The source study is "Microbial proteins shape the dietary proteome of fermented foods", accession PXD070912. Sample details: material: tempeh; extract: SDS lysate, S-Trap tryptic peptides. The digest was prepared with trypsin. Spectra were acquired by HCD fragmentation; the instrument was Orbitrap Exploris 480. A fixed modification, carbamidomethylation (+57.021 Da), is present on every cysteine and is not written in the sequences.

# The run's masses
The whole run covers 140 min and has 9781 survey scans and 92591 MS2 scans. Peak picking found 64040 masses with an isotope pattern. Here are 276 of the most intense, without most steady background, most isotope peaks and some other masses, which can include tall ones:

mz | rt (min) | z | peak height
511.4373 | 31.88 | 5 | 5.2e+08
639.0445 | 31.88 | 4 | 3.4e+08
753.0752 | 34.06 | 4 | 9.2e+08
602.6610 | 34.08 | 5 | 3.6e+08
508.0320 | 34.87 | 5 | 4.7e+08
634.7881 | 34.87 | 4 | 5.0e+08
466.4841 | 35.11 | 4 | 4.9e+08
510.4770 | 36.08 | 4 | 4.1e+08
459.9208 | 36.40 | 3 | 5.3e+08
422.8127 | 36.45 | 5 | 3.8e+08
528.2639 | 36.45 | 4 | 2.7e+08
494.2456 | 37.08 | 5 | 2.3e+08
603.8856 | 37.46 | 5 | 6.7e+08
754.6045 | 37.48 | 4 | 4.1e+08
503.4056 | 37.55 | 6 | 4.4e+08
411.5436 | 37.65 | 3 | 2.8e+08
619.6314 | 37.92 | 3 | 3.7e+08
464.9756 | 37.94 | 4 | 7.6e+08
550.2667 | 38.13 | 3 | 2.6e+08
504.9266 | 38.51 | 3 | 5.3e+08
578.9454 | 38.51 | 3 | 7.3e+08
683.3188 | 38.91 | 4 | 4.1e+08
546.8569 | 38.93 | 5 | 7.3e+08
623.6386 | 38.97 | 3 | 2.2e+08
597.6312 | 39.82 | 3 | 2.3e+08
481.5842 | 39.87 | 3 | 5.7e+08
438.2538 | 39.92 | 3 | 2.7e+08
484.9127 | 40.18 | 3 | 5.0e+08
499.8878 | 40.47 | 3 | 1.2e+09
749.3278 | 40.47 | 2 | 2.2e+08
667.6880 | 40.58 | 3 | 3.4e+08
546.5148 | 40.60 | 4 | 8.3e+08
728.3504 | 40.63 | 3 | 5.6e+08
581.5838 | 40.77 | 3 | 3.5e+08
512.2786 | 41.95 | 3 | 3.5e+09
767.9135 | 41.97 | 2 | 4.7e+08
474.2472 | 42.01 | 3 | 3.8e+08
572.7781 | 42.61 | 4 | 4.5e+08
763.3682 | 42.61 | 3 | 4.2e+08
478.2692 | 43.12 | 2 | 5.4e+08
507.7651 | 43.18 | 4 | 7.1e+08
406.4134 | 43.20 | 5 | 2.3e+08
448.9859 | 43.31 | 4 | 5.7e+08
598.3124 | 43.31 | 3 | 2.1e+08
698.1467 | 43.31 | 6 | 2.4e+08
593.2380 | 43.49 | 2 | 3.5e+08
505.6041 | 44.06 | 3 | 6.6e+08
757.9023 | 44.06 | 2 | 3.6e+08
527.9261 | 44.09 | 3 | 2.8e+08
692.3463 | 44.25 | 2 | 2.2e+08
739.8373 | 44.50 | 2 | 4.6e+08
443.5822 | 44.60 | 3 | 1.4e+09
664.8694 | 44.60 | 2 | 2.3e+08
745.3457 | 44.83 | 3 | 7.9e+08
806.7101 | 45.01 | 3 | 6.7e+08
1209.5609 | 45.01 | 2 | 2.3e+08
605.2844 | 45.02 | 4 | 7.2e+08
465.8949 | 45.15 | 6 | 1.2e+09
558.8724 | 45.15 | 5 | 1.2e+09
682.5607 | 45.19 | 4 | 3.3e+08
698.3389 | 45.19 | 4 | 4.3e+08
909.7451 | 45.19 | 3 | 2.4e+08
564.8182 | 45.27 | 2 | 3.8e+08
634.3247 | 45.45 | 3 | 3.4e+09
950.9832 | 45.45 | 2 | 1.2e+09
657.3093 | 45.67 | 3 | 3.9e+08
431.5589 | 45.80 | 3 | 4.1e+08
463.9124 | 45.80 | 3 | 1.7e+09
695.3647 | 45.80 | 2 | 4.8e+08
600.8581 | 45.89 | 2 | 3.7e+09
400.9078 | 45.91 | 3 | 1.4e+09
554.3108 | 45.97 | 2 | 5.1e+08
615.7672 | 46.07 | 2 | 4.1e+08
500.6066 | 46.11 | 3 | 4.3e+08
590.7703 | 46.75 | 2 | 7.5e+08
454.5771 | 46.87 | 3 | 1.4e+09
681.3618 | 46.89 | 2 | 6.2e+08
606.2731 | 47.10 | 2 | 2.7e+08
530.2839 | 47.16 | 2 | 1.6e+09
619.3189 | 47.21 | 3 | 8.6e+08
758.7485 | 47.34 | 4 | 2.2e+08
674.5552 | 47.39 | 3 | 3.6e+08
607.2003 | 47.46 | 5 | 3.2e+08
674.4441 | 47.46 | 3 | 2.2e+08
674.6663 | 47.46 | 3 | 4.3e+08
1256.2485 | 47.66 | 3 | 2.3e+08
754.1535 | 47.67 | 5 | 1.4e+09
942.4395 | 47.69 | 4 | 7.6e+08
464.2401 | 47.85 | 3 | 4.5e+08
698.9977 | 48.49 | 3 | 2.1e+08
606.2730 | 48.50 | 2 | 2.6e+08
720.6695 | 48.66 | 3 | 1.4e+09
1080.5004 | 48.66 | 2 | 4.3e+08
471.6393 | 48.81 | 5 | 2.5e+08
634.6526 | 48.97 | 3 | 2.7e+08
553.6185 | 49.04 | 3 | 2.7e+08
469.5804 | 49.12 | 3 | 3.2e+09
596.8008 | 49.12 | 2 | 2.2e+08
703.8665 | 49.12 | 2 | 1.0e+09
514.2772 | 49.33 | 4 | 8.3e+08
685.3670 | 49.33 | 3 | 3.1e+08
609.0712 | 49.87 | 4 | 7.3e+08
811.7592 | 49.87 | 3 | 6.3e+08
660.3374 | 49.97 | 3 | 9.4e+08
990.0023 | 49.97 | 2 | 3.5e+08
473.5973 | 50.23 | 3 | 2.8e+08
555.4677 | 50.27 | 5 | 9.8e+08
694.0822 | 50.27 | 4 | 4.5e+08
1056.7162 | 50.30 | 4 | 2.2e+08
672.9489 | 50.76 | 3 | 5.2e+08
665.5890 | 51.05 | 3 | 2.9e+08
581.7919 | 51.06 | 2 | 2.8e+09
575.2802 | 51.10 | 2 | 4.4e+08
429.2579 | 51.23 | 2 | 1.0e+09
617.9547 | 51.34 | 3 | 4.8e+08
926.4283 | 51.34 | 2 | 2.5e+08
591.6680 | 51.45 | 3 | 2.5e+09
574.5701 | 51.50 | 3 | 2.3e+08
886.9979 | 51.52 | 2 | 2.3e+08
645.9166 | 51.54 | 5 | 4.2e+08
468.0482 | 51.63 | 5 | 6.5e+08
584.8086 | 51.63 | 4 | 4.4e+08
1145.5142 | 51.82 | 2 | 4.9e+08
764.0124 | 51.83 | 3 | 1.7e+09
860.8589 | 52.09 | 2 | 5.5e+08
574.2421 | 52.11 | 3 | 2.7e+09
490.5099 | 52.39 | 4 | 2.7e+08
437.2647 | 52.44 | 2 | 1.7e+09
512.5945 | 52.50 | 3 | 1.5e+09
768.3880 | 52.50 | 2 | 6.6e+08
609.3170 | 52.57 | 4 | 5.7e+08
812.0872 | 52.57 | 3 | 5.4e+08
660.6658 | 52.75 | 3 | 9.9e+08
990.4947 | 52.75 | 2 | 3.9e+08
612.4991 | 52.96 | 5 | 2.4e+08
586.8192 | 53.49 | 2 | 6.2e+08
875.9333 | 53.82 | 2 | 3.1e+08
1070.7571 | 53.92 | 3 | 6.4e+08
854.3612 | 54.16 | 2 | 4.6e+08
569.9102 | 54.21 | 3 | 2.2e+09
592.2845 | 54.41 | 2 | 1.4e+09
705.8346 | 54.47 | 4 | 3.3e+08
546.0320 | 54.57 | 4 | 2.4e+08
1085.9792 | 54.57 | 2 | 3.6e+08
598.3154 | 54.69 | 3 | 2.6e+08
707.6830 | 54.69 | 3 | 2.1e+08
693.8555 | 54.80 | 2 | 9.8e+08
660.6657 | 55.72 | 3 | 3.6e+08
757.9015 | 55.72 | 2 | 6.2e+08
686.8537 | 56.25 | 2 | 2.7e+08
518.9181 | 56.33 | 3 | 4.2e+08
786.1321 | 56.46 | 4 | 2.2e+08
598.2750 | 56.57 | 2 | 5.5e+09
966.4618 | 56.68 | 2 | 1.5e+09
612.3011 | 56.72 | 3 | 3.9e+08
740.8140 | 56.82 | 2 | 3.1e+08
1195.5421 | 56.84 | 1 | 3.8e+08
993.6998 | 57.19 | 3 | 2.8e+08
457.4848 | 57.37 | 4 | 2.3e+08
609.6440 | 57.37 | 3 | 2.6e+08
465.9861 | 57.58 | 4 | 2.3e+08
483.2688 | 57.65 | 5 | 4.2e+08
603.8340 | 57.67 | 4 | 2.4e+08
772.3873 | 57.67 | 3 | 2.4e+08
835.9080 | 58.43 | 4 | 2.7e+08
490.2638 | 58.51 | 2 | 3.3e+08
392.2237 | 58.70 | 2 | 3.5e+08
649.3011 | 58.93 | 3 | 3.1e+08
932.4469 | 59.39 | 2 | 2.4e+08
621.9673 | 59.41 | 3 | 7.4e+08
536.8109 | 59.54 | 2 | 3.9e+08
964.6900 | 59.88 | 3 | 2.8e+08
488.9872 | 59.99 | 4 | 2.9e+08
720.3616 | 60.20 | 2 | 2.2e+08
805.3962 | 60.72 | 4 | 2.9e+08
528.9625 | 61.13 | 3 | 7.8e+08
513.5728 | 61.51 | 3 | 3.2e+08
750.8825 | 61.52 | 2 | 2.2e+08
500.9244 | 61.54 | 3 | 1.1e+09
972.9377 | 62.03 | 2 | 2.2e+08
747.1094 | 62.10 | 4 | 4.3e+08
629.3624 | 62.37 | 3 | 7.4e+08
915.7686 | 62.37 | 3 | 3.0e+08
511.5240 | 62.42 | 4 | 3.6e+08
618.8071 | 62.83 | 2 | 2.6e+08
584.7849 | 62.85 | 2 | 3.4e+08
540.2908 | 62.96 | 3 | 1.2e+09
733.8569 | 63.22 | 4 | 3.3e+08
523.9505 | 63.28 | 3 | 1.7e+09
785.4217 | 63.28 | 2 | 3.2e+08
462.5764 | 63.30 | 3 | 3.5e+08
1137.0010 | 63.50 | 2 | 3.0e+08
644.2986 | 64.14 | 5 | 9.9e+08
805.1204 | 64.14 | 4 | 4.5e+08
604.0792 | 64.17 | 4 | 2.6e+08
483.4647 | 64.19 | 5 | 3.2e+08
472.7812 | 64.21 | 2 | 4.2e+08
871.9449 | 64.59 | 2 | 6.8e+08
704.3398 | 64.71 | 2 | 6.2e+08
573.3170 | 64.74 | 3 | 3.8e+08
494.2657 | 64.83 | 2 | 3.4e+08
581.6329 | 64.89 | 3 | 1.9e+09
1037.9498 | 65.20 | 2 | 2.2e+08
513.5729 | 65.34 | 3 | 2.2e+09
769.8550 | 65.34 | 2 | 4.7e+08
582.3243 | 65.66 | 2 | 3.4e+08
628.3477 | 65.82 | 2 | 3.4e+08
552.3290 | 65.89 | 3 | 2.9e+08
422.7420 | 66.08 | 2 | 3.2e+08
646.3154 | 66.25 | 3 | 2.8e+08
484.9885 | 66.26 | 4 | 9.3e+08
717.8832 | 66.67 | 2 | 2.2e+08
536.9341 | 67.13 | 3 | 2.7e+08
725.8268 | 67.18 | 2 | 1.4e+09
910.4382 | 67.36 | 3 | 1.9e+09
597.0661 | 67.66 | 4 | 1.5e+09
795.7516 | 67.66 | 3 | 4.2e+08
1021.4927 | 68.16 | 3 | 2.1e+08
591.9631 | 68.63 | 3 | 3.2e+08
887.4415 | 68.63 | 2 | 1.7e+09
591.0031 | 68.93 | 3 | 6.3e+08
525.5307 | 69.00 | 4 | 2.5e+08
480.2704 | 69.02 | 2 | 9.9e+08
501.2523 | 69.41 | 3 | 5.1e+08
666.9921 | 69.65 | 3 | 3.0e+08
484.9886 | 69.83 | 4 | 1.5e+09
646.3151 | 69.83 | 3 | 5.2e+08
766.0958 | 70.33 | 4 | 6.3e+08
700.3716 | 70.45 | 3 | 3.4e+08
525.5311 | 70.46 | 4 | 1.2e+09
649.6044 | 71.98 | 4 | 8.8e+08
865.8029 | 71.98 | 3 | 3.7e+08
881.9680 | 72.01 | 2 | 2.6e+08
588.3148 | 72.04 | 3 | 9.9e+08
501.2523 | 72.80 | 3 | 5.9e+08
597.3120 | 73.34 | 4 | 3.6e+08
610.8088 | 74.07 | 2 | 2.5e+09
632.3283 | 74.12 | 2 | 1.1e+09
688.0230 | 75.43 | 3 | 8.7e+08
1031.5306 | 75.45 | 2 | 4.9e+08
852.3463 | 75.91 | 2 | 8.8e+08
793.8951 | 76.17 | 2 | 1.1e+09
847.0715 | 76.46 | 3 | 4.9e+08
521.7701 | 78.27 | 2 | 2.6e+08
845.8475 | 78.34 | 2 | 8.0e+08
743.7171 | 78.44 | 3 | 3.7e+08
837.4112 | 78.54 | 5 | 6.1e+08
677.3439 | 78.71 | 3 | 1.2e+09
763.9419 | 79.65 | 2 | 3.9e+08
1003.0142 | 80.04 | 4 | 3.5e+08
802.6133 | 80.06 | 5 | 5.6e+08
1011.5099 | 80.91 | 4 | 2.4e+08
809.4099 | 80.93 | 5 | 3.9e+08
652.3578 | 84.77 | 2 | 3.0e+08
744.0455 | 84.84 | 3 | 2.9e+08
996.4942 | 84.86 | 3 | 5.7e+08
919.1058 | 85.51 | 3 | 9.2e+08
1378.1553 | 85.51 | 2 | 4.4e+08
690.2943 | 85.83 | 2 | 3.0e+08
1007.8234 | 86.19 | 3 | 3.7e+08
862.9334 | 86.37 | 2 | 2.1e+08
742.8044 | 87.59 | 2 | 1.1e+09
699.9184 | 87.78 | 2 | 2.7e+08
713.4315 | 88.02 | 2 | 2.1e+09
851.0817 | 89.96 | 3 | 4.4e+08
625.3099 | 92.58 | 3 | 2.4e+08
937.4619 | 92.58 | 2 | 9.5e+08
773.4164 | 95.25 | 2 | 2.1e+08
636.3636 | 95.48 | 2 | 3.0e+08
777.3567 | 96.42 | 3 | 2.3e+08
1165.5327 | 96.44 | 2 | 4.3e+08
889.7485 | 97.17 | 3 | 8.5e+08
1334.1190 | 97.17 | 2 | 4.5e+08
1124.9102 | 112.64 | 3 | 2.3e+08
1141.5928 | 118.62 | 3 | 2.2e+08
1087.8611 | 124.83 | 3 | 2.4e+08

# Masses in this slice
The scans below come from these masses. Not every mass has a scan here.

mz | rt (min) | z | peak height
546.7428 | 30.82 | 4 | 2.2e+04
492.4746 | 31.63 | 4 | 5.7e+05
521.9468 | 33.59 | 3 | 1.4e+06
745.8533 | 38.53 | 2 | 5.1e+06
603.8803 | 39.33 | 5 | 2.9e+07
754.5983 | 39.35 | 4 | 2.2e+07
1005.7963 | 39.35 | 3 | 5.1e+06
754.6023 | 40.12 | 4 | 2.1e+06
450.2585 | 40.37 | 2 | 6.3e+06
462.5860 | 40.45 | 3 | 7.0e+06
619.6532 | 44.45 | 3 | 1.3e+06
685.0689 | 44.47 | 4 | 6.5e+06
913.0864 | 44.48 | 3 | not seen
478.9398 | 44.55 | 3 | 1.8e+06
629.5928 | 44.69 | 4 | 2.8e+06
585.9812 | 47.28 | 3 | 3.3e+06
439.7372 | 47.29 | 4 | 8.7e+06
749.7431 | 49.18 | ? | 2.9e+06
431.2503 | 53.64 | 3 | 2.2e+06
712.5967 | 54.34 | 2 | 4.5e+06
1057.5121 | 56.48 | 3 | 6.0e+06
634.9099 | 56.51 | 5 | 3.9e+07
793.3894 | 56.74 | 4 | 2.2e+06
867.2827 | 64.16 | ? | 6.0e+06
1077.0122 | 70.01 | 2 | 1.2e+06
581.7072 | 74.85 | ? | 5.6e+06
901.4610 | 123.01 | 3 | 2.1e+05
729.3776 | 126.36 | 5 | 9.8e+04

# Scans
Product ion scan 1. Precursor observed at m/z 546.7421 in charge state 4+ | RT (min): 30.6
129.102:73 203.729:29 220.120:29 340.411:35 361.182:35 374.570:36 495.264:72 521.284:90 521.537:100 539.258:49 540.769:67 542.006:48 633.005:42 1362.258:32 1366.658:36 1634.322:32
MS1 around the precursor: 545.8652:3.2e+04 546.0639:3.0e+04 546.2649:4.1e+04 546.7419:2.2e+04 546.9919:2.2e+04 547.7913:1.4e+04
Match: KTNNVDNNSESEESDMSRK, probability 0.60
Fragment annotation: 521.28 (y4); 129.10 (y1-H2O)

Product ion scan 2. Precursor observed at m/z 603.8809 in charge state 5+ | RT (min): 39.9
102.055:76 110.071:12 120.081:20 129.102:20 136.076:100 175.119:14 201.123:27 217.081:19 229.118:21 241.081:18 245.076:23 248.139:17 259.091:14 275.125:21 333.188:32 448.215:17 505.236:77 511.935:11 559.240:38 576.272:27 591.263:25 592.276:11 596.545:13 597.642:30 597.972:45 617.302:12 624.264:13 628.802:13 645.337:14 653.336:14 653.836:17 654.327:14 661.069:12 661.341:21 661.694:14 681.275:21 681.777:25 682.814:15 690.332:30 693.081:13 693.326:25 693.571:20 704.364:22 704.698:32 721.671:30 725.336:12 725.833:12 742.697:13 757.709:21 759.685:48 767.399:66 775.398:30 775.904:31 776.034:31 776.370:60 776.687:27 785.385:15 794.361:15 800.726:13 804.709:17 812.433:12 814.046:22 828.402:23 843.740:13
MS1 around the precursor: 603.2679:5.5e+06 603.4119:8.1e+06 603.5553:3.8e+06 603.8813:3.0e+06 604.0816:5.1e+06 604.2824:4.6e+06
Match: HHGTTGVYGIDTDRQQHGTTGGYAGDTGR, probability 0.90
Fragment annotation: 136.08 (imm. Y); 505.24 (y5); 759.69 (b22³⁺); 333.19 (y3); 721.67 (b20³⁺); 690.33 (b7); 576.27 (y6); 591.26 (b6); 814.05 (b23³⁺); 275.13 (b2); 448.22 (y4); 175.12 (y1); 110.07 (imm. H)

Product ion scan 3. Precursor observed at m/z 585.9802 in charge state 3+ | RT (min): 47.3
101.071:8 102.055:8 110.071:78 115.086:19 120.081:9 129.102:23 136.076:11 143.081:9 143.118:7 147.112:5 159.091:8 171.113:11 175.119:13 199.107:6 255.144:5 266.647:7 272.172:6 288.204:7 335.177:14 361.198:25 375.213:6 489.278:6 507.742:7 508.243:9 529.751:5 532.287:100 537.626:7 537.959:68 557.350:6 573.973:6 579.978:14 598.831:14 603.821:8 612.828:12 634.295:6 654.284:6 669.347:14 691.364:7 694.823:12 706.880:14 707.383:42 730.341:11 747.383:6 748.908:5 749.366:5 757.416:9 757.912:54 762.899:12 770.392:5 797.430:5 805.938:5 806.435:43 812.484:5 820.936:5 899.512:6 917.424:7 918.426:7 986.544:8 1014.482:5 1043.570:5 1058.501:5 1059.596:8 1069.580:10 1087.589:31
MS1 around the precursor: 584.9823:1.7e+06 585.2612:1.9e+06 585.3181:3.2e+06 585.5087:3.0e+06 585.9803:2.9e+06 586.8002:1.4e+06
Match: FARPILGGSSTHPYPR, probability 0.99
Fragment annotation: 532.29 (y4); 110.07 (imm. H); 1087.59 (b11); 579.98 (prec-H2O³⁺); 669.35 (y5); 335.18 (y5²⁺); 175.12 (y1); 612.83 (b12²⁺); 171.11 (int. LG); 136.08 (imm. Y); 1069.58 (b11-H2O); 120.08 (imm. F); 603.82 (b12-H2O²⁺); 986.54 (b10); 1059.60 (a11); 143.12 (int. LG-CO); 691.36 (y13²⁺); 266.65 (y4²⁺); 899.51 (b9); 375.21 (b3); 272.17 (y2); 1058.50 (y10); 812.48 (b8); 770.39 (y6); 255.14 (y2-NH3); 529.75 (y10²⁺)

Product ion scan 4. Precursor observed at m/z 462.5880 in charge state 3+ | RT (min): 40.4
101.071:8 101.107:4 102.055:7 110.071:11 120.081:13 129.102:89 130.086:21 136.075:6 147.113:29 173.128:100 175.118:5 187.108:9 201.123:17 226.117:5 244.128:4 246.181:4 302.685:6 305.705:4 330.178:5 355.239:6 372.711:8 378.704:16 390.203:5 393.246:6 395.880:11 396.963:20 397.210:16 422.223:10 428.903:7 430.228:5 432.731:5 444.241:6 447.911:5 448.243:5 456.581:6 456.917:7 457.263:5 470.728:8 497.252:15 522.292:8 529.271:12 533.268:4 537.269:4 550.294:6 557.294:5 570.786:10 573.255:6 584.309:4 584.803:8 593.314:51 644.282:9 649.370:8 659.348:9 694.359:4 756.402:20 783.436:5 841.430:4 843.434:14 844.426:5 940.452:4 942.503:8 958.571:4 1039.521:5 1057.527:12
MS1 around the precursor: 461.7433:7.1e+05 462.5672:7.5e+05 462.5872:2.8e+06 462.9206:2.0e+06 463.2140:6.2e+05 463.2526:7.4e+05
Match: TVKDVSPHEFVK, probability 0.90
Fragment annotation: 173.13 (a2); 129.10 (y1-H2O); 593.31 (y10²⁺); 147.11 (y1); 130.09 (y1-NH3); 756.40 (y6); 201.12 (b2); 378.70 (y6²⁺); 497.25 (b9²⁺); 843.43 (y7); 120.08 (imm. F); 1057.53 (y9); 529.27 (y9²⁺); 395.88 (y10³⁺); 110.07 (imm. H); 570.79 (b10²⁺); 422.22 (y7²⁺); 187.11 (int. VS); 659.35 (y5); 584.80 (y10-NH3²⁺); 522.29 (y4); 942.50 (y8); 428.90 (y11³⁺); 456.92 (prec-H2O³⁺ 13C); 102.06 (imm. E); 456.58 (prec-H2O³⁺); 393.25 (y3); 444.24 (b4); 1039.52 (y9-H2O); 432.73 (b8²⁺); 430.23 (int. KDVS); 330.18 (y5²⁺); 244.13 (int. KD); 246.18 (y2); 584.31 (y10-H2O²⁺); 101.11 (imm. K)

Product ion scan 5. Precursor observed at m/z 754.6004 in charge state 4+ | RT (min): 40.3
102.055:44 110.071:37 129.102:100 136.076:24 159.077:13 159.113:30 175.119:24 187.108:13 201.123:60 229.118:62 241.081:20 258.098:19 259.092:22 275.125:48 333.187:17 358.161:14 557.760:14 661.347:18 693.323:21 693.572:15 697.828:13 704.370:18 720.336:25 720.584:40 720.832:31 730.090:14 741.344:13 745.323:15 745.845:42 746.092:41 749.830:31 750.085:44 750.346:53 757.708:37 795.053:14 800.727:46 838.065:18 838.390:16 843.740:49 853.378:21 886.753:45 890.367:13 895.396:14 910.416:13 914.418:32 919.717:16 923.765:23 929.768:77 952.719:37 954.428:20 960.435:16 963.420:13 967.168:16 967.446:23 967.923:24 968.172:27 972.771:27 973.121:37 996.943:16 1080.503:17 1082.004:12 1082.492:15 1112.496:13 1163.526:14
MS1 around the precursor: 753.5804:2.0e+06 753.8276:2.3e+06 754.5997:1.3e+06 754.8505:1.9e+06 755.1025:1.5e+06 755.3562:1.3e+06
The same neutral mass as scan 2, at another charge and at about the same time. Recurring here: scan 2's b2, y1 and y3.
Match: HHGTTGVYGIDTDRQQHGTTGGYAGDTGR, probability 0.90
Fragment annotation: 750.35 (prec-NH3⁴⁺); 275.13 (b2); 750.09 (prec-H2O⁴⁺); 720.58 (y28⁴⁺ 13C); 110.07 (imm. H); 914.42 (y27³⁺); 720.83 (y28⁴⁺ 13C2); 720.34 (y28⁴⁺); 175.12 (y1); 136.08 (imm. Y); 954.43 (y10); 333.19 (y3); 996.94 (y19²⁺); 1163.53 (y22²⁺); 910.42 (b9); 1112.50 (y12); 1082.00 (b20²⁺)

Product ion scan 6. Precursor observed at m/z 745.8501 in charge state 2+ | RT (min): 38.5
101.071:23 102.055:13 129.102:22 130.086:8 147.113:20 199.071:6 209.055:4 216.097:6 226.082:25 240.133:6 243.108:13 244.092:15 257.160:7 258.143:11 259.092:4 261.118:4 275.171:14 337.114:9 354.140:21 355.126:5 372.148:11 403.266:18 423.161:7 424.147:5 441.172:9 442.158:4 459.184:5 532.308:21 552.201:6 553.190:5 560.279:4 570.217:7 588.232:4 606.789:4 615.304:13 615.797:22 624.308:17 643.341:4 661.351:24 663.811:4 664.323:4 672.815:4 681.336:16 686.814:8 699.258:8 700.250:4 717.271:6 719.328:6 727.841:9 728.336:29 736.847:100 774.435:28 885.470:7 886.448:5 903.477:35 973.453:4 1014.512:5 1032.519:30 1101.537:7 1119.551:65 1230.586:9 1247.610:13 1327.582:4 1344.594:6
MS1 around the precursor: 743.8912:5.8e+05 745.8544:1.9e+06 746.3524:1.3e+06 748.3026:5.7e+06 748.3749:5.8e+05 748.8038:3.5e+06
Match: ENQSEELEEKQK, probability 0.99
Fragment annotation: 736.85 (prec-H2O²⁺); 1119.55 (y9); 903.48 (y7); 1032.52 (y8); 774.44 (y6); 226.08 (b2-H2O); 661.35 (y5); 101.07 (imm. Q); 615.80 (y10-NH3²⁺); 129.10 (y1-H2O); 354.14 (b3-H2O); 532.31 (y4); 147.11 (y1); 403.27 (y3); 624.31 (y10²⁺); 681.34 (y11²⁺); 244.09 (b2); 275.17 (y2); 615.30 (y10-H2O²⁺); 102.06 (a1); 1247.61 (y10); 243.11 (int. NQ); 258.14 (y2-NH3); 372.15 (b3); 441.17 (b4-H2O); 1230.59 (y10-NH3); 699.26 (b6-H2O); 130.09 (y1-NH3); 257.16 (y2-H2O); 1101.54 (y9-H2O); 885.47 (y7-H2O); 570.22 (b5-H2O); 1344.59 (b11); 717.27 (b6); 216.10 (a2); 1014.51 (y8-H2O); 459.18 (b4); 355.13 (b3-NH3); 886.45 (y7-NH3); 672.82 (y11-NH3²⁺); 560.28 (y9²⁺); 259.09 (int. EE); 643.34 (y5-H2O); 442.16 (b4-NH3)

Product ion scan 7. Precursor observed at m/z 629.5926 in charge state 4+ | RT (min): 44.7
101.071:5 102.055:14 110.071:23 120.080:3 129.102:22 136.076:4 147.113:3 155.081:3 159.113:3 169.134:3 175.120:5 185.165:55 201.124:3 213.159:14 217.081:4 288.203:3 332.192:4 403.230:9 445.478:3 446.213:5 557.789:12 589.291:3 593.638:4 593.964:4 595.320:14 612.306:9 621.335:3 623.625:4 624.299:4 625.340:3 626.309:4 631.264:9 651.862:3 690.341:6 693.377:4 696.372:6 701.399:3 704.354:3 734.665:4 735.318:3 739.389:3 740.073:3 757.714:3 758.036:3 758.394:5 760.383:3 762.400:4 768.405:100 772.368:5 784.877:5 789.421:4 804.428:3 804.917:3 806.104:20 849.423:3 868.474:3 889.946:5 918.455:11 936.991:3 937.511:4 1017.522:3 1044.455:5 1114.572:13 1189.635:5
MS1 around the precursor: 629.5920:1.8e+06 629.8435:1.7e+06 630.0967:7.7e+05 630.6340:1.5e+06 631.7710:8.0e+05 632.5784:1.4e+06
Match: VISETLHKKEVHPVEVTEEGVR, probability 0.99
Fragment annotation: 768.41 (y20³⁺); 185.17 (a2); 110.07 (imm. H); 806.10 (y21³⁺); 102.06 (imm. E); 213.16 (b2); 1114.57 (y10); 557.79 (y10²⁺); 918.46 (y8); 690.34 (y6); 696.37 (y18³⁺); 175.12 (y1); 772.37 (y7-NH3); 762.40 (b7-H2O); 626.31 (y11²⁺); 789.42 (y7); 217.08 (int. SE); 739.39 (y19³⁺); 936.99 (y16²⁺); 868.47 (y15²⁺); 804.43 (y14²⁺); 625.34 (prec-NH3⁴⁺); 1017.52 (y9); 201.12 (int. IS); 589.29 (y5); 701.40 (b12²⁺)

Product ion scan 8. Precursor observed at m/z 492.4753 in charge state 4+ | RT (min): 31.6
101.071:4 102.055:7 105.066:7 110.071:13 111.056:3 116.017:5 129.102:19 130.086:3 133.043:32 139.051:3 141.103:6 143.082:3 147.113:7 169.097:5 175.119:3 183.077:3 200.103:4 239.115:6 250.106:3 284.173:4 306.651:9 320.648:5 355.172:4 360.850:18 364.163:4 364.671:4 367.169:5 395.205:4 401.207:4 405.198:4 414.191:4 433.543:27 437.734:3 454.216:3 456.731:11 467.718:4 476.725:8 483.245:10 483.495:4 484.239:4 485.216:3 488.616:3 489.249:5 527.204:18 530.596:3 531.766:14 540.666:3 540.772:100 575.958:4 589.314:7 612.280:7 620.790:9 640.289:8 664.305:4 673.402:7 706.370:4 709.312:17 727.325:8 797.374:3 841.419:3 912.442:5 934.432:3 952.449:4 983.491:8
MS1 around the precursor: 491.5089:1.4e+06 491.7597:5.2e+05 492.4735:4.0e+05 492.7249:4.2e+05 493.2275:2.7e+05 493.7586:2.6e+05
Match: THQCLSCPAASRPGCHK, probability 0.99
Fragment annotation: 540.77 (y10²⁺); 133.04 (imm. C(cam)); 129.10 (y1-H2O); 527.20 (b4); 360.85 (y10³⁺); 709.31 (b6-H2O); 531.77 (y10-H2O²⁺); 110.07 (imm. H); 456.73 (y8²⁺); 483.25 (y9-H2O²⁺); 620.79 (y11²⁺); 640.29 (b5); 727.33 (b6); 983.49 (y9); 147.11 (y1); 612.28 (y11-NH3²⁺); 239.12 (b2); 141.10 (int. PA-CO); 367.17 (b3); 320.65 (b5²⁺); 169.10 (int. PA); 912.44 (y8); 101.07 (imm. Q); 364.16 (b6²⁺); 414.19 (y11³⁺); 664.31 (y12²⁺); 284.17 (y2); 111.06 (b2-H2O²⁺); 841.42 (y7); 143.08 (int. AA); 130.09 (y1-NH3)

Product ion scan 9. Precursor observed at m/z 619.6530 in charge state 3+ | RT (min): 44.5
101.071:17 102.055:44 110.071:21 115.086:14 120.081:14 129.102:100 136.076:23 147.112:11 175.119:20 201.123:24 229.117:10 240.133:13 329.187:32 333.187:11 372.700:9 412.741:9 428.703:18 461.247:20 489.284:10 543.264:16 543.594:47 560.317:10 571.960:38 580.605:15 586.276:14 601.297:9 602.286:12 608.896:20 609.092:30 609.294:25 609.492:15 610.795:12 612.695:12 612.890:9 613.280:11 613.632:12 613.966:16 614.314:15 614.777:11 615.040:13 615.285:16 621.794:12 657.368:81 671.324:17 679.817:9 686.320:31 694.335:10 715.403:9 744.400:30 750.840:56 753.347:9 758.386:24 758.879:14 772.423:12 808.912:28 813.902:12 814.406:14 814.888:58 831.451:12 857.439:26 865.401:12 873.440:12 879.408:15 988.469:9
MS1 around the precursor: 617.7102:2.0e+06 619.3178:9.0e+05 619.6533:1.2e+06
Match: TKAVDVTGPDESPVQGTR, probability 0.90
Fragment annotation: 657.37 (y6); 102.06 (imm. E); 329.19 (y6²⁺); 744.40 (y7); 461.25 (y4); 175.12 (y1); 101.07 (imm. Q); 543.26 (y10²⁺); 613.97 (prec-NH3³⁺); 814.41 (y16²⁺); 772.42 (b8); 873.44 (y8); 333.19 (y3); 560.32 (y5); 372.70 (y7²⁺); 715.40 (b7); 988.47 (y9)

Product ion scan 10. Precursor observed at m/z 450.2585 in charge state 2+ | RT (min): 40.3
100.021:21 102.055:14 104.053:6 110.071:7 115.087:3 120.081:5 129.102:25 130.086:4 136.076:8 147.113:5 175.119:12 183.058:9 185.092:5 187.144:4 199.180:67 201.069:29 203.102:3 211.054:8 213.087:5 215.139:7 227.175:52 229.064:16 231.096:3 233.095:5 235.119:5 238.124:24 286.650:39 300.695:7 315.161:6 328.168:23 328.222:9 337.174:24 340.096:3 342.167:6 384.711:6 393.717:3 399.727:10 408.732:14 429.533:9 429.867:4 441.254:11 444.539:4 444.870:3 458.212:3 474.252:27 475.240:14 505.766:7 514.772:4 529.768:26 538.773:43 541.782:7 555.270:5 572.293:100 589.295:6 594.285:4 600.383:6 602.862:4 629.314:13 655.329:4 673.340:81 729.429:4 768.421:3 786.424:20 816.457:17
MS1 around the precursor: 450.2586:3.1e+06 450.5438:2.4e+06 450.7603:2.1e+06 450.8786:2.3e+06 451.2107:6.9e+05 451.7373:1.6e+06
Match: LLTPHYR, probability 0.70
Fragment annotation: 572.29 (y4); 673.34 (y5); 199.18 (a2); 227.18 (b2); 286.65 (y4²⁺); 337.17 (y5²⁺); 328.17 (y5-H2O²⁺); 786.42 (y6); 475.24 (y3); 175.12 (y1); 441.25 (prec-H2O²⁺); 328.22 (b3); 136.08 (imm. Y); 110.07 (imm. H); 215.14 (int. LT); 384.71 (y6-H2O²⁺); 235.12 (int. PH); 555.27 (y4-NH3); 655.33 (y5-H2O); 187.14 (int. LT-CO); 768.42 (y6-H2O); 393.72 (y6²⁺); 458.21 (y3-NH3)

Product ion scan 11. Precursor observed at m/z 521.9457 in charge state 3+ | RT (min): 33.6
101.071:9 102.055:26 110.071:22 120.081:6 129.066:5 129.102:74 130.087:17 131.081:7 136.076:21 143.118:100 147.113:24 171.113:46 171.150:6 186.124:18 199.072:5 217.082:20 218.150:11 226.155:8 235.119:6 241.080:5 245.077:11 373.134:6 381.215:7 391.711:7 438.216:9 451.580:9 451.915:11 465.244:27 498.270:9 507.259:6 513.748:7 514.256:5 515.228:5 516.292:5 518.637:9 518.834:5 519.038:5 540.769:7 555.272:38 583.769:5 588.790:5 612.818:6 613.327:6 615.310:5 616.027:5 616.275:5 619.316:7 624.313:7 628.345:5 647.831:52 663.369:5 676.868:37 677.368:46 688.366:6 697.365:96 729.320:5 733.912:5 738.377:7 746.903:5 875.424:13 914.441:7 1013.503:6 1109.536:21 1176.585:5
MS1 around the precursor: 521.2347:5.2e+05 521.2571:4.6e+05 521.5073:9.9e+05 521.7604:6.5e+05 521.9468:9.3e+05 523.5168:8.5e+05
Match: AVVGKPHHEEVYAK, probability 0.99
Fragment annotation: 143.12 (a2); 697.37 (y12²⁺); 129.10 (y1-H2O); 647.83 (y11²⁺); 171.11 (b2); 555.27 (y9²⁺); 465.24 (y12³⁺); 102.06 (imm. E); 147.11 (y1); 110.07 (imm. H); 1109.54 (y9); 136.08 (imm. Y); 186.12 (int. GK); 130.09 (y1-NH3); 875.42 (y7); 218.15 (y2); 498.27 (y13³⁺); 438.22 (y7²⁺); 226.16 (int. KP); 619.32 (y10²⁺); 381.22 (y3); 235.12 (int. PH); 746.90 (y13²⁺)

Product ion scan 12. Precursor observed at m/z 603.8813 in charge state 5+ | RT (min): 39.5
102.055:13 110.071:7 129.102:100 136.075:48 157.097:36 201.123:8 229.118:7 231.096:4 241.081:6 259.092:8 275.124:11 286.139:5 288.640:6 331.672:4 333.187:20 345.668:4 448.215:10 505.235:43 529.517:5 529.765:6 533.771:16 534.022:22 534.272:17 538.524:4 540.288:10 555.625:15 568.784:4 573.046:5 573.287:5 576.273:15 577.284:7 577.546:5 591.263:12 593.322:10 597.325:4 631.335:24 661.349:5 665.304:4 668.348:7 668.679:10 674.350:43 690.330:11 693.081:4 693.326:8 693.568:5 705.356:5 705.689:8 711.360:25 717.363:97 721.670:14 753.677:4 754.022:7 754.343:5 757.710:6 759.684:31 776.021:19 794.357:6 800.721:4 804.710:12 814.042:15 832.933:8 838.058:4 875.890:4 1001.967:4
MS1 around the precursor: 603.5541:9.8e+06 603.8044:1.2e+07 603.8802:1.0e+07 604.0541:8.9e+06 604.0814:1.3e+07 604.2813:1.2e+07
Same precursor as scan 2 and at about the same time. Shared peaks include scan 2's b7, b20³⁺, b22³⁺, b23³⁺, y3, y4, y5 and y6.
Match: HHGTTGVYGIDTDRQQHGTTGGYAGDTGR, probability 0.90
Fragment annotation: 136.08 (imm. Y); 505.24 (y5); 759.68 (b22³⁺); 333.19 (y3); 776.02 (y22³⁺); 814.04 (b23³⁺); 576.27 (y6); 721.67 (b20³⁺); 591.26 (b6); 690.33 (b7); 275.12 (b2); 448.22 (y4); 110.07 (imm. H); 288.64 (y6²⁺); 286.14 (int. GID); 345.67 (b7²⁺)

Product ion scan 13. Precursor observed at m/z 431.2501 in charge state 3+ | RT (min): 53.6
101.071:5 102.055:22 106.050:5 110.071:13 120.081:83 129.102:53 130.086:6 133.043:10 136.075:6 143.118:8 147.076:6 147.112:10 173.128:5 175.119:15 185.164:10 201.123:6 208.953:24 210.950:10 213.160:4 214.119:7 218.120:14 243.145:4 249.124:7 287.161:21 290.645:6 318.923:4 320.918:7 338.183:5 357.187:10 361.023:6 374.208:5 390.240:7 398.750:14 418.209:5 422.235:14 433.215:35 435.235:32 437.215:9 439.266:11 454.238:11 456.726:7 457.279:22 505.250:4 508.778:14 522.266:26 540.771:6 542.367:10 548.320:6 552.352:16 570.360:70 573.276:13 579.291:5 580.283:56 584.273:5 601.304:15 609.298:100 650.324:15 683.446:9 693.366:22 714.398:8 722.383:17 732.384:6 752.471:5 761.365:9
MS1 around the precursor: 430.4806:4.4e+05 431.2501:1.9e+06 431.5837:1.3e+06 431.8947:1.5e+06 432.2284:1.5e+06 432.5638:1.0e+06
Match: KGIGTIISSPYR, probability 0.99
Fragment annotation: 609.30 (y5); 570.36 (b6); 435.24 (y3); 522.27 (y4); 457.28 (b5); 722.38 (y6); 552.35 (b6-H2O); 175.12 (y1); 218.12 (y3²⁺); 439.27 (b5-H2O); 542.37 (a6); 683.45 (b7); 136.08 (imm. Y); 418.21 (y3-NH3); 752.47 (b8-H2O); 338.18 (y2)

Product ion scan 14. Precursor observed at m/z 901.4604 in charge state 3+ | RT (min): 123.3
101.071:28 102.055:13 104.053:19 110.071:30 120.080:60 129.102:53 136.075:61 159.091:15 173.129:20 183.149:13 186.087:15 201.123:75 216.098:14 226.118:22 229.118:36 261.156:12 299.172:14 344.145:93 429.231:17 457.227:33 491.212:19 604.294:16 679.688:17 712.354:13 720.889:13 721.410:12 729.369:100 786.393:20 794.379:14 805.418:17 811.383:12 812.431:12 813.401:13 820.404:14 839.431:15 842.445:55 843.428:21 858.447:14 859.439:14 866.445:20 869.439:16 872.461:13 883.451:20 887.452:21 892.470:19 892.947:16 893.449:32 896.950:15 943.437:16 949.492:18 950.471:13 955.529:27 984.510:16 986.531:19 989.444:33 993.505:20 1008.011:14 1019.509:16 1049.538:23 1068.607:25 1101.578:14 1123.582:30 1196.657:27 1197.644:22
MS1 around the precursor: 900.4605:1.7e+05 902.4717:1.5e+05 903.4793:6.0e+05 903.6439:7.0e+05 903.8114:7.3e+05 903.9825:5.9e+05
Match: DLDIFLSIVDMN(+0.98)EGALLLPHFNSK, probability 0.75
Fragment annotation: 729.37 (y6); 344.15 (b3); 201.12 (a2); 120.08 (imm. F); 842.45 (y7); 129.10 (y1-H2O); 229.12 (b2); 457.23 (b4); 893.45 (y16²⁺); 1123.58 (y20²⁺); 110.07 (imm. H); 955.53 (y8); 1196.66 (y11); 1068.61 (y9); 993.51 (y18²⁺); 786.39 (y14²⁺); 104.05 (imm. M); 429.23 (a4); 984.51 (y18-H2O²⁺); 604.29 (b5); 720.89 (y13²⁺); 102.06 (imm. E); 712.35 (y6-NH3)

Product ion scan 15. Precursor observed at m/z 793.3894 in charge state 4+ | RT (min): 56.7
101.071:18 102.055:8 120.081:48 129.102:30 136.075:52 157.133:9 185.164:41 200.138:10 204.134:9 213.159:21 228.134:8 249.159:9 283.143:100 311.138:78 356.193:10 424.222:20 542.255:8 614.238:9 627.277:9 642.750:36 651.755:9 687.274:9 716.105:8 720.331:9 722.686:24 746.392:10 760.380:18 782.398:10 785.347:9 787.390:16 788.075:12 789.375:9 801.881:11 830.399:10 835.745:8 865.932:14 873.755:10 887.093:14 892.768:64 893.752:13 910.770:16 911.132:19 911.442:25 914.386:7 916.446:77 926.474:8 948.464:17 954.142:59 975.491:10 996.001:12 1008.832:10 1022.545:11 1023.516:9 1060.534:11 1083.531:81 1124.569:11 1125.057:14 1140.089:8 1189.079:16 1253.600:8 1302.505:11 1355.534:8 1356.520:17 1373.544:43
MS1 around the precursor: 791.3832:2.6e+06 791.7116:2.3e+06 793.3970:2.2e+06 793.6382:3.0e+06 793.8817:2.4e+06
Match: FYLAGNQEQEFLKYQQEQGGHQSQKGK, probability 0.99
Fragment annotation: 283.14 (a2); 311.14 (b2); 916.45 (y24³⁺); 892.77 (y23³⁺); 954.14 (y25³⁺); 136.08 (imm. Y); 120.08 (imm. F); 129.10 (y1-H2O); 424.22 (b3); 101.07 (imm. Q); 1189.08 (y20²⁺); 865.93 (y15²⁺); 996.00 (y17²⁺); 1060.53 (y18²⁺); 801.88 (y14²⁺); 1124.57 (y19²⁺); 873.76 (y22³⁺); 1008.83 (b26³⁺); 356.19 (int. LAGN); 204.13 (y2); 926.47 (y9); 835.75 (y21³⁺); 102.06 (imm. E)

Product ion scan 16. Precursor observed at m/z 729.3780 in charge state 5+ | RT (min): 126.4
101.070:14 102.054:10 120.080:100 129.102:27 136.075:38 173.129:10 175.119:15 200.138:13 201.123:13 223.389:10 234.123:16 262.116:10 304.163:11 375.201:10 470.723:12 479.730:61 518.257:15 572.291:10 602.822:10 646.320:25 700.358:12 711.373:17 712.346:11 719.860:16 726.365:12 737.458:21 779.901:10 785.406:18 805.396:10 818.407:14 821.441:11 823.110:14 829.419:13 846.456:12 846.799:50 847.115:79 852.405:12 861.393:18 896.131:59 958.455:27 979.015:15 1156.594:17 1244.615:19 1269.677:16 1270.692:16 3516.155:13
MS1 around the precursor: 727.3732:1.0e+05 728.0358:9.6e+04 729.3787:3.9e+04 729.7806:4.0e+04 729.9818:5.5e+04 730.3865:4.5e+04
Match: NFLAGEKDNVVRQIERQVQELAFPGSAQDVER, probability 0.90
Fragment annotation: 120.08 (imm. F); 479.73 (y9²⁺); 846.80 (b22³⁺); 958.46 (y9); 646.32 (y5); 861.39 (y8); 785.41 (b20³⁺); 1269.68 (b22²⁺); 234.12 (a2); 175.12 (y1); 518.26 (y4); 101.07 (imm. Q); 823.11 (b21³⁺); 470.72 (y9-H2O²⁺); 304.16 (y2); 102.05 (imm. E); 262.12 (b2); 375.20 (b3)

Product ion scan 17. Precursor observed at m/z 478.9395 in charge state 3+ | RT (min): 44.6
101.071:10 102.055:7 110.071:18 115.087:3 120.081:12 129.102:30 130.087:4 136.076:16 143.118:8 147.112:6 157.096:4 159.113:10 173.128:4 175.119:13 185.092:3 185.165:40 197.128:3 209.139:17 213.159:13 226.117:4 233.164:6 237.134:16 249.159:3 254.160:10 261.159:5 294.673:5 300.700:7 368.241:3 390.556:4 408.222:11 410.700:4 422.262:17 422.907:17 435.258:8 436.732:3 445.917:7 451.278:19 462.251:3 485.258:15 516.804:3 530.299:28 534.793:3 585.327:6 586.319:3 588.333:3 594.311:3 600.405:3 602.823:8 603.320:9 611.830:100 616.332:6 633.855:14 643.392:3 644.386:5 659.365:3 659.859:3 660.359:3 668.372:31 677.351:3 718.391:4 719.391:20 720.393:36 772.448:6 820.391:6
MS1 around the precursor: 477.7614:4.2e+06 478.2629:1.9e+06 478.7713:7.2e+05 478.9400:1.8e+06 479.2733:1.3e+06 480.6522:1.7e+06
Match: VLYTDKDVLGRR, probability 0.99
Fragment annotation: 611.83 (y10²⁺); 185.17 (a2); 720.39 (b6); 668.37 (y11²⁺); 530.30 (y9²⁺); 422.26 (y7²⁺); 136.08 (imm. Y); 213.16 (b2); 175.12 (y1); 408.22 (y10³⁺); 603.32 (y10-NH3²⁺); 602.82 (y10-H2O²⁺); 445.92 (y11³⁺); 300.70 (y5²⁺); 660.36 (y11-NH3²⁺ 13C); 659.86 (y11-NH3²⁺); 659.37 (y11-H2O²⁺)

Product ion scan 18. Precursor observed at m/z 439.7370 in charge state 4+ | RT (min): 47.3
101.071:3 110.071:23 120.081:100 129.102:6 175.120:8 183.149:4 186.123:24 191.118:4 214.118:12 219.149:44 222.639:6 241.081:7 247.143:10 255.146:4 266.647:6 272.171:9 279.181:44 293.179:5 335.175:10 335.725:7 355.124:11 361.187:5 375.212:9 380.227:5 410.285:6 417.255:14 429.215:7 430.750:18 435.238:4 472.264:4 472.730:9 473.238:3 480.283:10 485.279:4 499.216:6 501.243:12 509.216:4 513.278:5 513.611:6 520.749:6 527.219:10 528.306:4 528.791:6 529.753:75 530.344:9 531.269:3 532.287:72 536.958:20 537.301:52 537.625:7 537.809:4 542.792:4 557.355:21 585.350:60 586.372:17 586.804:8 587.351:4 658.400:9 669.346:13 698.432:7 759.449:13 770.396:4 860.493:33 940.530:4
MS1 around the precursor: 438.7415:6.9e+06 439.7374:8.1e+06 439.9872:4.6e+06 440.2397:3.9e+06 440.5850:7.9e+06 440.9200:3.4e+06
Same neutral mass as scan 3, at another charge and at about the same time. Shared peaks include scan 3's y1, y2, y4, y4²⁺, y5, y5²⁺, y6 and y10²⁺.
Match: FARPILGGSSTHPYPR, probability 0.99
Fragment annotation: 120.08 (imm. F); 529.75 (y10²⁺); 532.29 (y4); 585.35 (b5); 110.07 (imm. H); 557.36 (a5); 536.96 (y15³⁺); 669.35 (y5); 501.24 (y9²⁺); 335.18 (y5²⁺); 375.21 (b3); 472.73 (y8²⁺); 272.17 (y2); 175.12 (y1); 429.22 (y7²⁺); 698.43 (b6); 520.75 (y10-H2O²⁺); 513.61 (y14³⁺ 13C); 266.65 (y4²⁺); 513.28 (y14³⁺); 293.18 (b5²⁺); 255.15 (y2-NH3); 770.40 (y6); 191.12 (a2); 435.24 (y3); 472.26 (b4)

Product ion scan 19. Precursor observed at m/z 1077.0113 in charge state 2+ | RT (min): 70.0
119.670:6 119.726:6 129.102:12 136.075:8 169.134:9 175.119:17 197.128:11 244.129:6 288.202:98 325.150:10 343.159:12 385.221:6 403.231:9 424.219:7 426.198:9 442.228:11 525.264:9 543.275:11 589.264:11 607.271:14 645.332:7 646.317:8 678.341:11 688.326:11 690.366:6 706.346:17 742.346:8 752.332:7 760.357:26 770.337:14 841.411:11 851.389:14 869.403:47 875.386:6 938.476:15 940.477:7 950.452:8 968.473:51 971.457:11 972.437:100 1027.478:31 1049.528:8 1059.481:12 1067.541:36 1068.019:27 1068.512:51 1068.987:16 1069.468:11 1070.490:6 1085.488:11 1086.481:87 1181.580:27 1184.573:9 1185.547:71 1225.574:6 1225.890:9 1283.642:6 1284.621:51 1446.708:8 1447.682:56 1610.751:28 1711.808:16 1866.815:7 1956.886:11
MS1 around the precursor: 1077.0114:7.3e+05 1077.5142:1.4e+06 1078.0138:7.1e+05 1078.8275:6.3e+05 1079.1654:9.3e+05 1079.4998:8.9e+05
Match: VPSGTTYYVVNPDNNEN(+0.98)LR, probability 0.95
Fragment annotation: 972.44 (y8); 288.20 (y2); 1086.48 (y9); 1185.55 (y10); 1447.68 (y12); 968.47 (b9); 1068.51 (prec-H2O²⁺ 13C); 1284.62 (y11); 869.40 (b8); 1067.54 (b10); 1027.48 (y18²⁺); 1610.75 (y13); 1068.02 (prec-H2O²⁺); 1181.58 (b11); 760.36 (y6); 706.35 (b7); 175.12 (y1); 1711.81 (y14); 851.39 (b8-H2O); 607.27 (int. PSGTTY); 343.16 (int. PSGT); 442.23 (b5); 543.28 (b6); 688.33 (b7-H2O); 1069.47 (y9-NH3); 1956.89 (y17); 841.41 (a8); 678.34 (a7); 197.13 (b2); 169.13 (a2); 426.20 (int. VNPD); 403.23 (y3); 525.26 (b6-H2O); 950.45 (b9-H2O); 742.35 (y6-H2O); 1049.53 (b10-H2O); 136.08 (imm. Y); 646.32 (y5); 940.48 (a9); 424.22 (b5-H2O); 875.39 (y7); 385.22 (y3-H2O)

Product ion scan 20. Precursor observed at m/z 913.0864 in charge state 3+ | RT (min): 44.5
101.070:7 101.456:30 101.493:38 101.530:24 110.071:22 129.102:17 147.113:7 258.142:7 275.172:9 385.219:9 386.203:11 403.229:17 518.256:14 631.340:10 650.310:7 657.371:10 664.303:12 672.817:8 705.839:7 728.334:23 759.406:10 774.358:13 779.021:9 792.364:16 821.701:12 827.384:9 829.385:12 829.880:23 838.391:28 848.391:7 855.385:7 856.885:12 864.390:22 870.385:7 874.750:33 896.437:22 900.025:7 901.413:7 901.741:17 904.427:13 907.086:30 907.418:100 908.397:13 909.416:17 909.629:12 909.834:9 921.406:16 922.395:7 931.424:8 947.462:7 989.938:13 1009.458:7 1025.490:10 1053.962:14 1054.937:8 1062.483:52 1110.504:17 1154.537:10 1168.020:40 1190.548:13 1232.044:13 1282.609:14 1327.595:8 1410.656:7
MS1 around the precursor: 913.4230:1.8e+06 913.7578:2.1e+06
Match: DRDFSVGVADQHQQEEHQLDQQK, probability 0.99
Fragment annotation: 907.42 (prec-NH3³⁺); 1062.48 (b10); 1168.02 (b20²⁺); 874.75 (y22³⁺); 907.09 (prec-H2O³⁺); 838.39 (y13²⁺); 728.33 (b13²⁺); 829.88 (y13-NH3²⁺); 110.07 (imm. H); 403.23 (y3); 1110.50 (b19²⁺); 129.10 (y1-H2O); 792.36 (b14²⁺); 921.41 (b16²⁺); 518.26 (y4); 1282.61 (y10); 1053.96 (b18²⁺); 1232.04 (b21²⁺); 989.94 (b17²⁺); 774.36 (y12²⁺); 1190.55 (b11); 856.89 (b15²⁺); 829.39 (y13-H2O²⁺); 664.30 (b12²⁺); 386.20 (y3-NH3); 759.41 (y6); 1025.49 (y8); 631.34 (y5); 1154.54 (y9); 385.22 (y3-H2O); 275.17 (y2); 931.42 (y15²⁺); 1327.60 (b12); 147.11 (y1); 1410.66 (y11); 705.84 (y11²⁺); 101.07 (imm. Q); 258.14 (y2-NH3); 947.46 (b9); 1009.46 (y17²⁺)

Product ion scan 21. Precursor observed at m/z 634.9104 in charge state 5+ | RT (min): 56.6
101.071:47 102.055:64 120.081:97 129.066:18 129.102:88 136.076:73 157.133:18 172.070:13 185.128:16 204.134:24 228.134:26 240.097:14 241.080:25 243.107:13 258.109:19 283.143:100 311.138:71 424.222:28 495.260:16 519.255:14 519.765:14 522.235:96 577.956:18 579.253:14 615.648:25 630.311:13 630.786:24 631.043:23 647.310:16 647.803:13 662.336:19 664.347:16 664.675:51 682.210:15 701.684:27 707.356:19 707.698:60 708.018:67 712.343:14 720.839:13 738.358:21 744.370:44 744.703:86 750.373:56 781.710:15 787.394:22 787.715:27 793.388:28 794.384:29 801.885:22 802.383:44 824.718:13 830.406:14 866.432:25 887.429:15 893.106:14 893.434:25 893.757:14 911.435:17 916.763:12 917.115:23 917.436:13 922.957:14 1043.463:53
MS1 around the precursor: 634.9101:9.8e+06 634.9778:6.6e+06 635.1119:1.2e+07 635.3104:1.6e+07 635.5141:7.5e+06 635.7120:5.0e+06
The same neutral mass as scan 15, in a different charge state and at about the same time. Shared peaks include that scan's b2, b3, y2 and y14²⁺.
Match: FYLAGNQEQEFLKYQQEQGGHQSQKGK, probability 0.90
Fragment annotation: 283.14 (a2); 120.08 (imm. F); 129.10 (y1-H2O); 136.08 (imm. Y); 311.14 (b2); 102.06 (imm. E); 101.07 (imm. Q); 794.38 (b7); 424.22 (b3); 793.39 (prec⁴⁺); 866.43 (b14²⁺); 204.13 (y2); 801.89 (y14²⁺); 707.36 (y18³⁺); 495.26 (b4); 664.35 (y17³⁺); 519.26 (y10-NH3²⁺); 647.80 (y12-NH3²⁺); 243.11 (int. AGN)

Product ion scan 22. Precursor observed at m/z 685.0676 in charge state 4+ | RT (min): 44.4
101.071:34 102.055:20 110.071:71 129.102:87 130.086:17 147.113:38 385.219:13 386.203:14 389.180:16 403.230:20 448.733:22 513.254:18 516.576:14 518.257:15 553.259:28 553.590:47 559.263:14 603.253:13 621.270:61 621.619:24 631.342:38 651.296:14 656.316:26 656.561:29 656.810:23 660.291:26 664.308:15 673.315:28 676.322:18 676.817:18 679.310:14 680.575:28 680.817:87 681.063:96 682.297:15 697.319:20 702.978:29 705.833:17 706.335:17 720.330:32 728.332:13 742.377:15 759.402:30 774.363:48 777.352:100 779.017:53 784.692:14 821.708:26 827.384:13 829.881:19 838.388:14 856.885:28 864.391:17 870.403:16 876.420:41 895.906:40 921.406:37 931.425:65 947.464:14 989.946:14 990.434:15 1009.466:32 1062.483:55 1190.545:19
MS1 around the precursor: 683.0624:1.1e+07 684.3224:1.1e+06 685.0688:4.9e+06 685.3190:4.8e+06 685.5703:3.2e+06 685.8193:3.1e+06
The same neutral mass as scan 20, at another charge and at about the same time. The peaks in common include that scan's y4, y5, y6, y11²⁺, y12²⁺, y13²⁺, y15²⁺ and y17²⁺.
Match: DRDFSVGVADQHQQEEHQLDQQK, probability 0.99
Fragment annotation: 777.35 (b7); 681.06 (prec-NH3⁴⁺ 13C); 680.82 (prec-NH3⁴⁺); 129.10 (y1-H2O); 110.07 (imm. H); 931.43 (y15²⁺); 1062.48 (b10); 779.02 (b20³⁺); 774.36 (y12²⁺); 876.42 (b8); 895.91 (y14²⁺); 631.34 (y5); 147.11 (y1); 921.41 (b16²⁺); 101.07 (imm. Q); 720.33 (b6); 1009.47 (y17²⁺); 759.40 (y6); 702.98 (b18³⁺); 656.56 (y22⁴⁺ 13C); 673.32 (y17³⁺); 856.89 (b15²⁺); 656.32 (y22⁴⁺); 660.29 (b17³⁺); 821.71 (b21³⁺); 656.81 (y22⁴⁺ 13C2); 448.73 (y7²⁺); 697.32 (y11-NH3²⁺); 102.06 (imm. E); 403.23 (y3); 829.88 (y13-NH3²⁺); 1190.55 (b11); 513.25 (y8²⁺); 130.09 (y1-NH3); 706.34 (y18³⁺); 705.83 (y11²⁺); 864.39 (b22³⁺); 389.18 (b7²⁺); 518.26 (y4); 742.38 (y6-NH3); 664.31 (b12²⁺); 386.20 (y3-NH3); 559.26 (y13³⁺); 947.46 (b9); 838.39 (y13²⁺); 516.58 (y12³⁺); 728.33 (b13²⁺); 603.25 (b5-H2O); 385.22 (y3-H2O)

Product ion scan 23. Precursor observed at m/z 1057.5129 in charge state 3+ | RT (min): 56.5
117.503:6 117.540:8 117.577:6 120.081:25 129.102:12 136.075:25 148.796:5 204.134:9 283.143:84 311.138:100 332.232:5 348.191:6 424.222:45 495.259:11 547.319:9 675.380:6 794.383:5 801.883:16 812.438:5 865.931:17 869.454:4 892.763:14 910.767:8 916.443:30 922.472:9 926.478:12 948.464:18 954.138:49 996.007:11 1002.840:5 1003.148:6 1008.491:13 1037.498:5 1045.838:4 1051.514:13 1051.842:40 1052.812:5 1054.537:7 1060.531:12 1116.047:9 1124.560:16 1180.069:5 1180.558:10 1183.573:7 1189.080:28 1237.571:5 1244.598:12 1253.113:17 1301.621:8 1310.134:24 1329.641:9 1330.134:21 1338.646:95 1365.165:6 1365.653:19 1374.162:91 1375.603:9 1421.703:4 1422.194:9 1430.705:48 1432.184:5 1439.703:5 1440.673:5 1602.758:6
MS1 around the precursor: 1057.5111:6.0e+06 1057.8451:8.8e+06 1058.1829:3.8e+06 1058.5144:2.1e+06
Same neutral mass as scan 21, at another charge and at about the same time. Recurring here: scan 21's b2, b3, b4, b7, y2 and y14²⁺.
Match: FYLAGNQEQEFLKYQQEQGGHQSQKGK, probability 0.99
Fragment annotation: 311.14 (b2); 1338.65 (y23²⁺); 1374.16 (y24²⁺); 283.14 (a2); 954.14 (y25³⁺); 1430.71 (y25²⁺); 424.22 (b3); 1051.84 (prec-NH3³⁺); 916.44 (y24³⁺); 1189.08 (y20²⁺); 120.08 (imm. F); 136.08 (imm. Y); 1310.13 (y22²⁺); 1330.13 (y23-NH3²⁺); 1365.65 (y24-NH3²⁺); 1253.11 (y21²⁺); 865.93 (y15²⁺); 1124.56 (y19²⁺); 801.88 (y14²⁺); 1051.51 (prec-H2O³⁺); 1008.49 (y26³⁺); 129.10 (y1-H2O); 1244.60 (y21-NH3²⁺); 1060.53 (y18²⁺); 926.48 (y9); 996.01 (y17²⁺); 495.26 (b4); 1180.56 (y20-NH3²⁺); 204.13 (y2); 922.47 (y16²⁺); 1116.05 (y19-NH3²⁺); 1422.19 (y25-NH3²⁺); 1329.64 (y23-H2O²⁺); 547.32 (y5); 1301.62 (y22-NH3²⁺); 1183.57 (y11); 1054.54 (y10); 675.38 (y6); 1602.76 (y14); 348.19 (int. YLA); 1365.17 (y24-H2O²⁺); 1440.67 (b12); 332.23 (y3); 794.38 (b7); 812.44 (y7); 1439.70 (y13); 1037.50 (y10-NH3); 869.45 (y8); 1421.70 (y13-H2O)

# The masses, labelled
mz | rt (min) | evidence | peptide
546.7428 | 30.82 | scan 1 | KTNNVDNNSESEESDMSRK (uncertain)
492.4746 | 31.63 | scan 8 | THQCLSCPAASRPGCHK
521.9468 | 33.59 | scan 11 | AVVGKPHHEEVYAK
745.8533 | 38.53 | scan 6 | ENQSEELEEKQK
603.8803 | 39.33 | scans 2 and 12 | HHGTTGVYGIDTDRQQHGTTGGYAGDTGR
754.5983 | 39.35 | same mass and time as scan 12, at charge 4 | HHGTTGVYGIDTDRQQHGTTGGYAGDTGR
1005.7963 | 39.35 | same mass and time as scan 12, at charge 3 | HHGTTGVYGIDTDRQQHGTTGGYAGDTGR
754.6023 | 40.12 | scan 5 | HHGTTGVYGIDTDRQQHGTTGGYAGDTGR
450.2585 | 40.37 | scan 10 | LLTPHYR (uncertain)
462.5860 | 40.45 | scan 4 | TVKDVSPHEFVK
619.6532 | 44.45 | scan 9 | TKAVDVTGPDESPVQGTR
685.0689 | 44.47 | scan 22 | DRDFSVGVADQHQQEEHQLDQQK
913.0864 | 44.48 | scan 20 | DRDFSVGVADQHQQEEHQLDQQK
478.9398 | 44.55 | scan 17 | VLYTDKDVLGRR
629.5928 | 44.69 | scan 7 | VISETLHKKEVHPVEVTEEGVR
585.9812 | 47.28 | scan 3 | FARPILGGSSTHPYPR
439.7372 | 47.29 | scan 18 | FARPILGGSSTHPYPR
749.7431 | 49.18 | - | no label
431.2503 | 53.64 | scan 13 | KGIGTIISSPYR
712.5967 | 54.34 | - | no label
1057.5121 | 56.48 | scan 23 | FYLAGNQEQEFLKYQQEQGGHQSQKGK
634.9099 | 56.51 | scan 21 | FYLAGNQEQEFLKYQQEQGGHQSQKGK
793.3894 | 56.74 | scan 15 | FYLAGNQEQEFLKYQQEQGGHQSQKGK
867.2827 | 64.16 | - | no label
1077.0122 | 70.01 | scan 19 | VPSGTTYYVVNPDNNEN(+0.98)LR
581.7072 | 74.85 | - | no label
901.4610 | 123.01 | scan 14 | DLDIFLSIVDMN(+0.98)EGALLLPHFNSK (uncertain)
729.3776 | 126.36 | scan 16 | NFLAGEKDNVVRQIERQVQELAFPGSAQDVER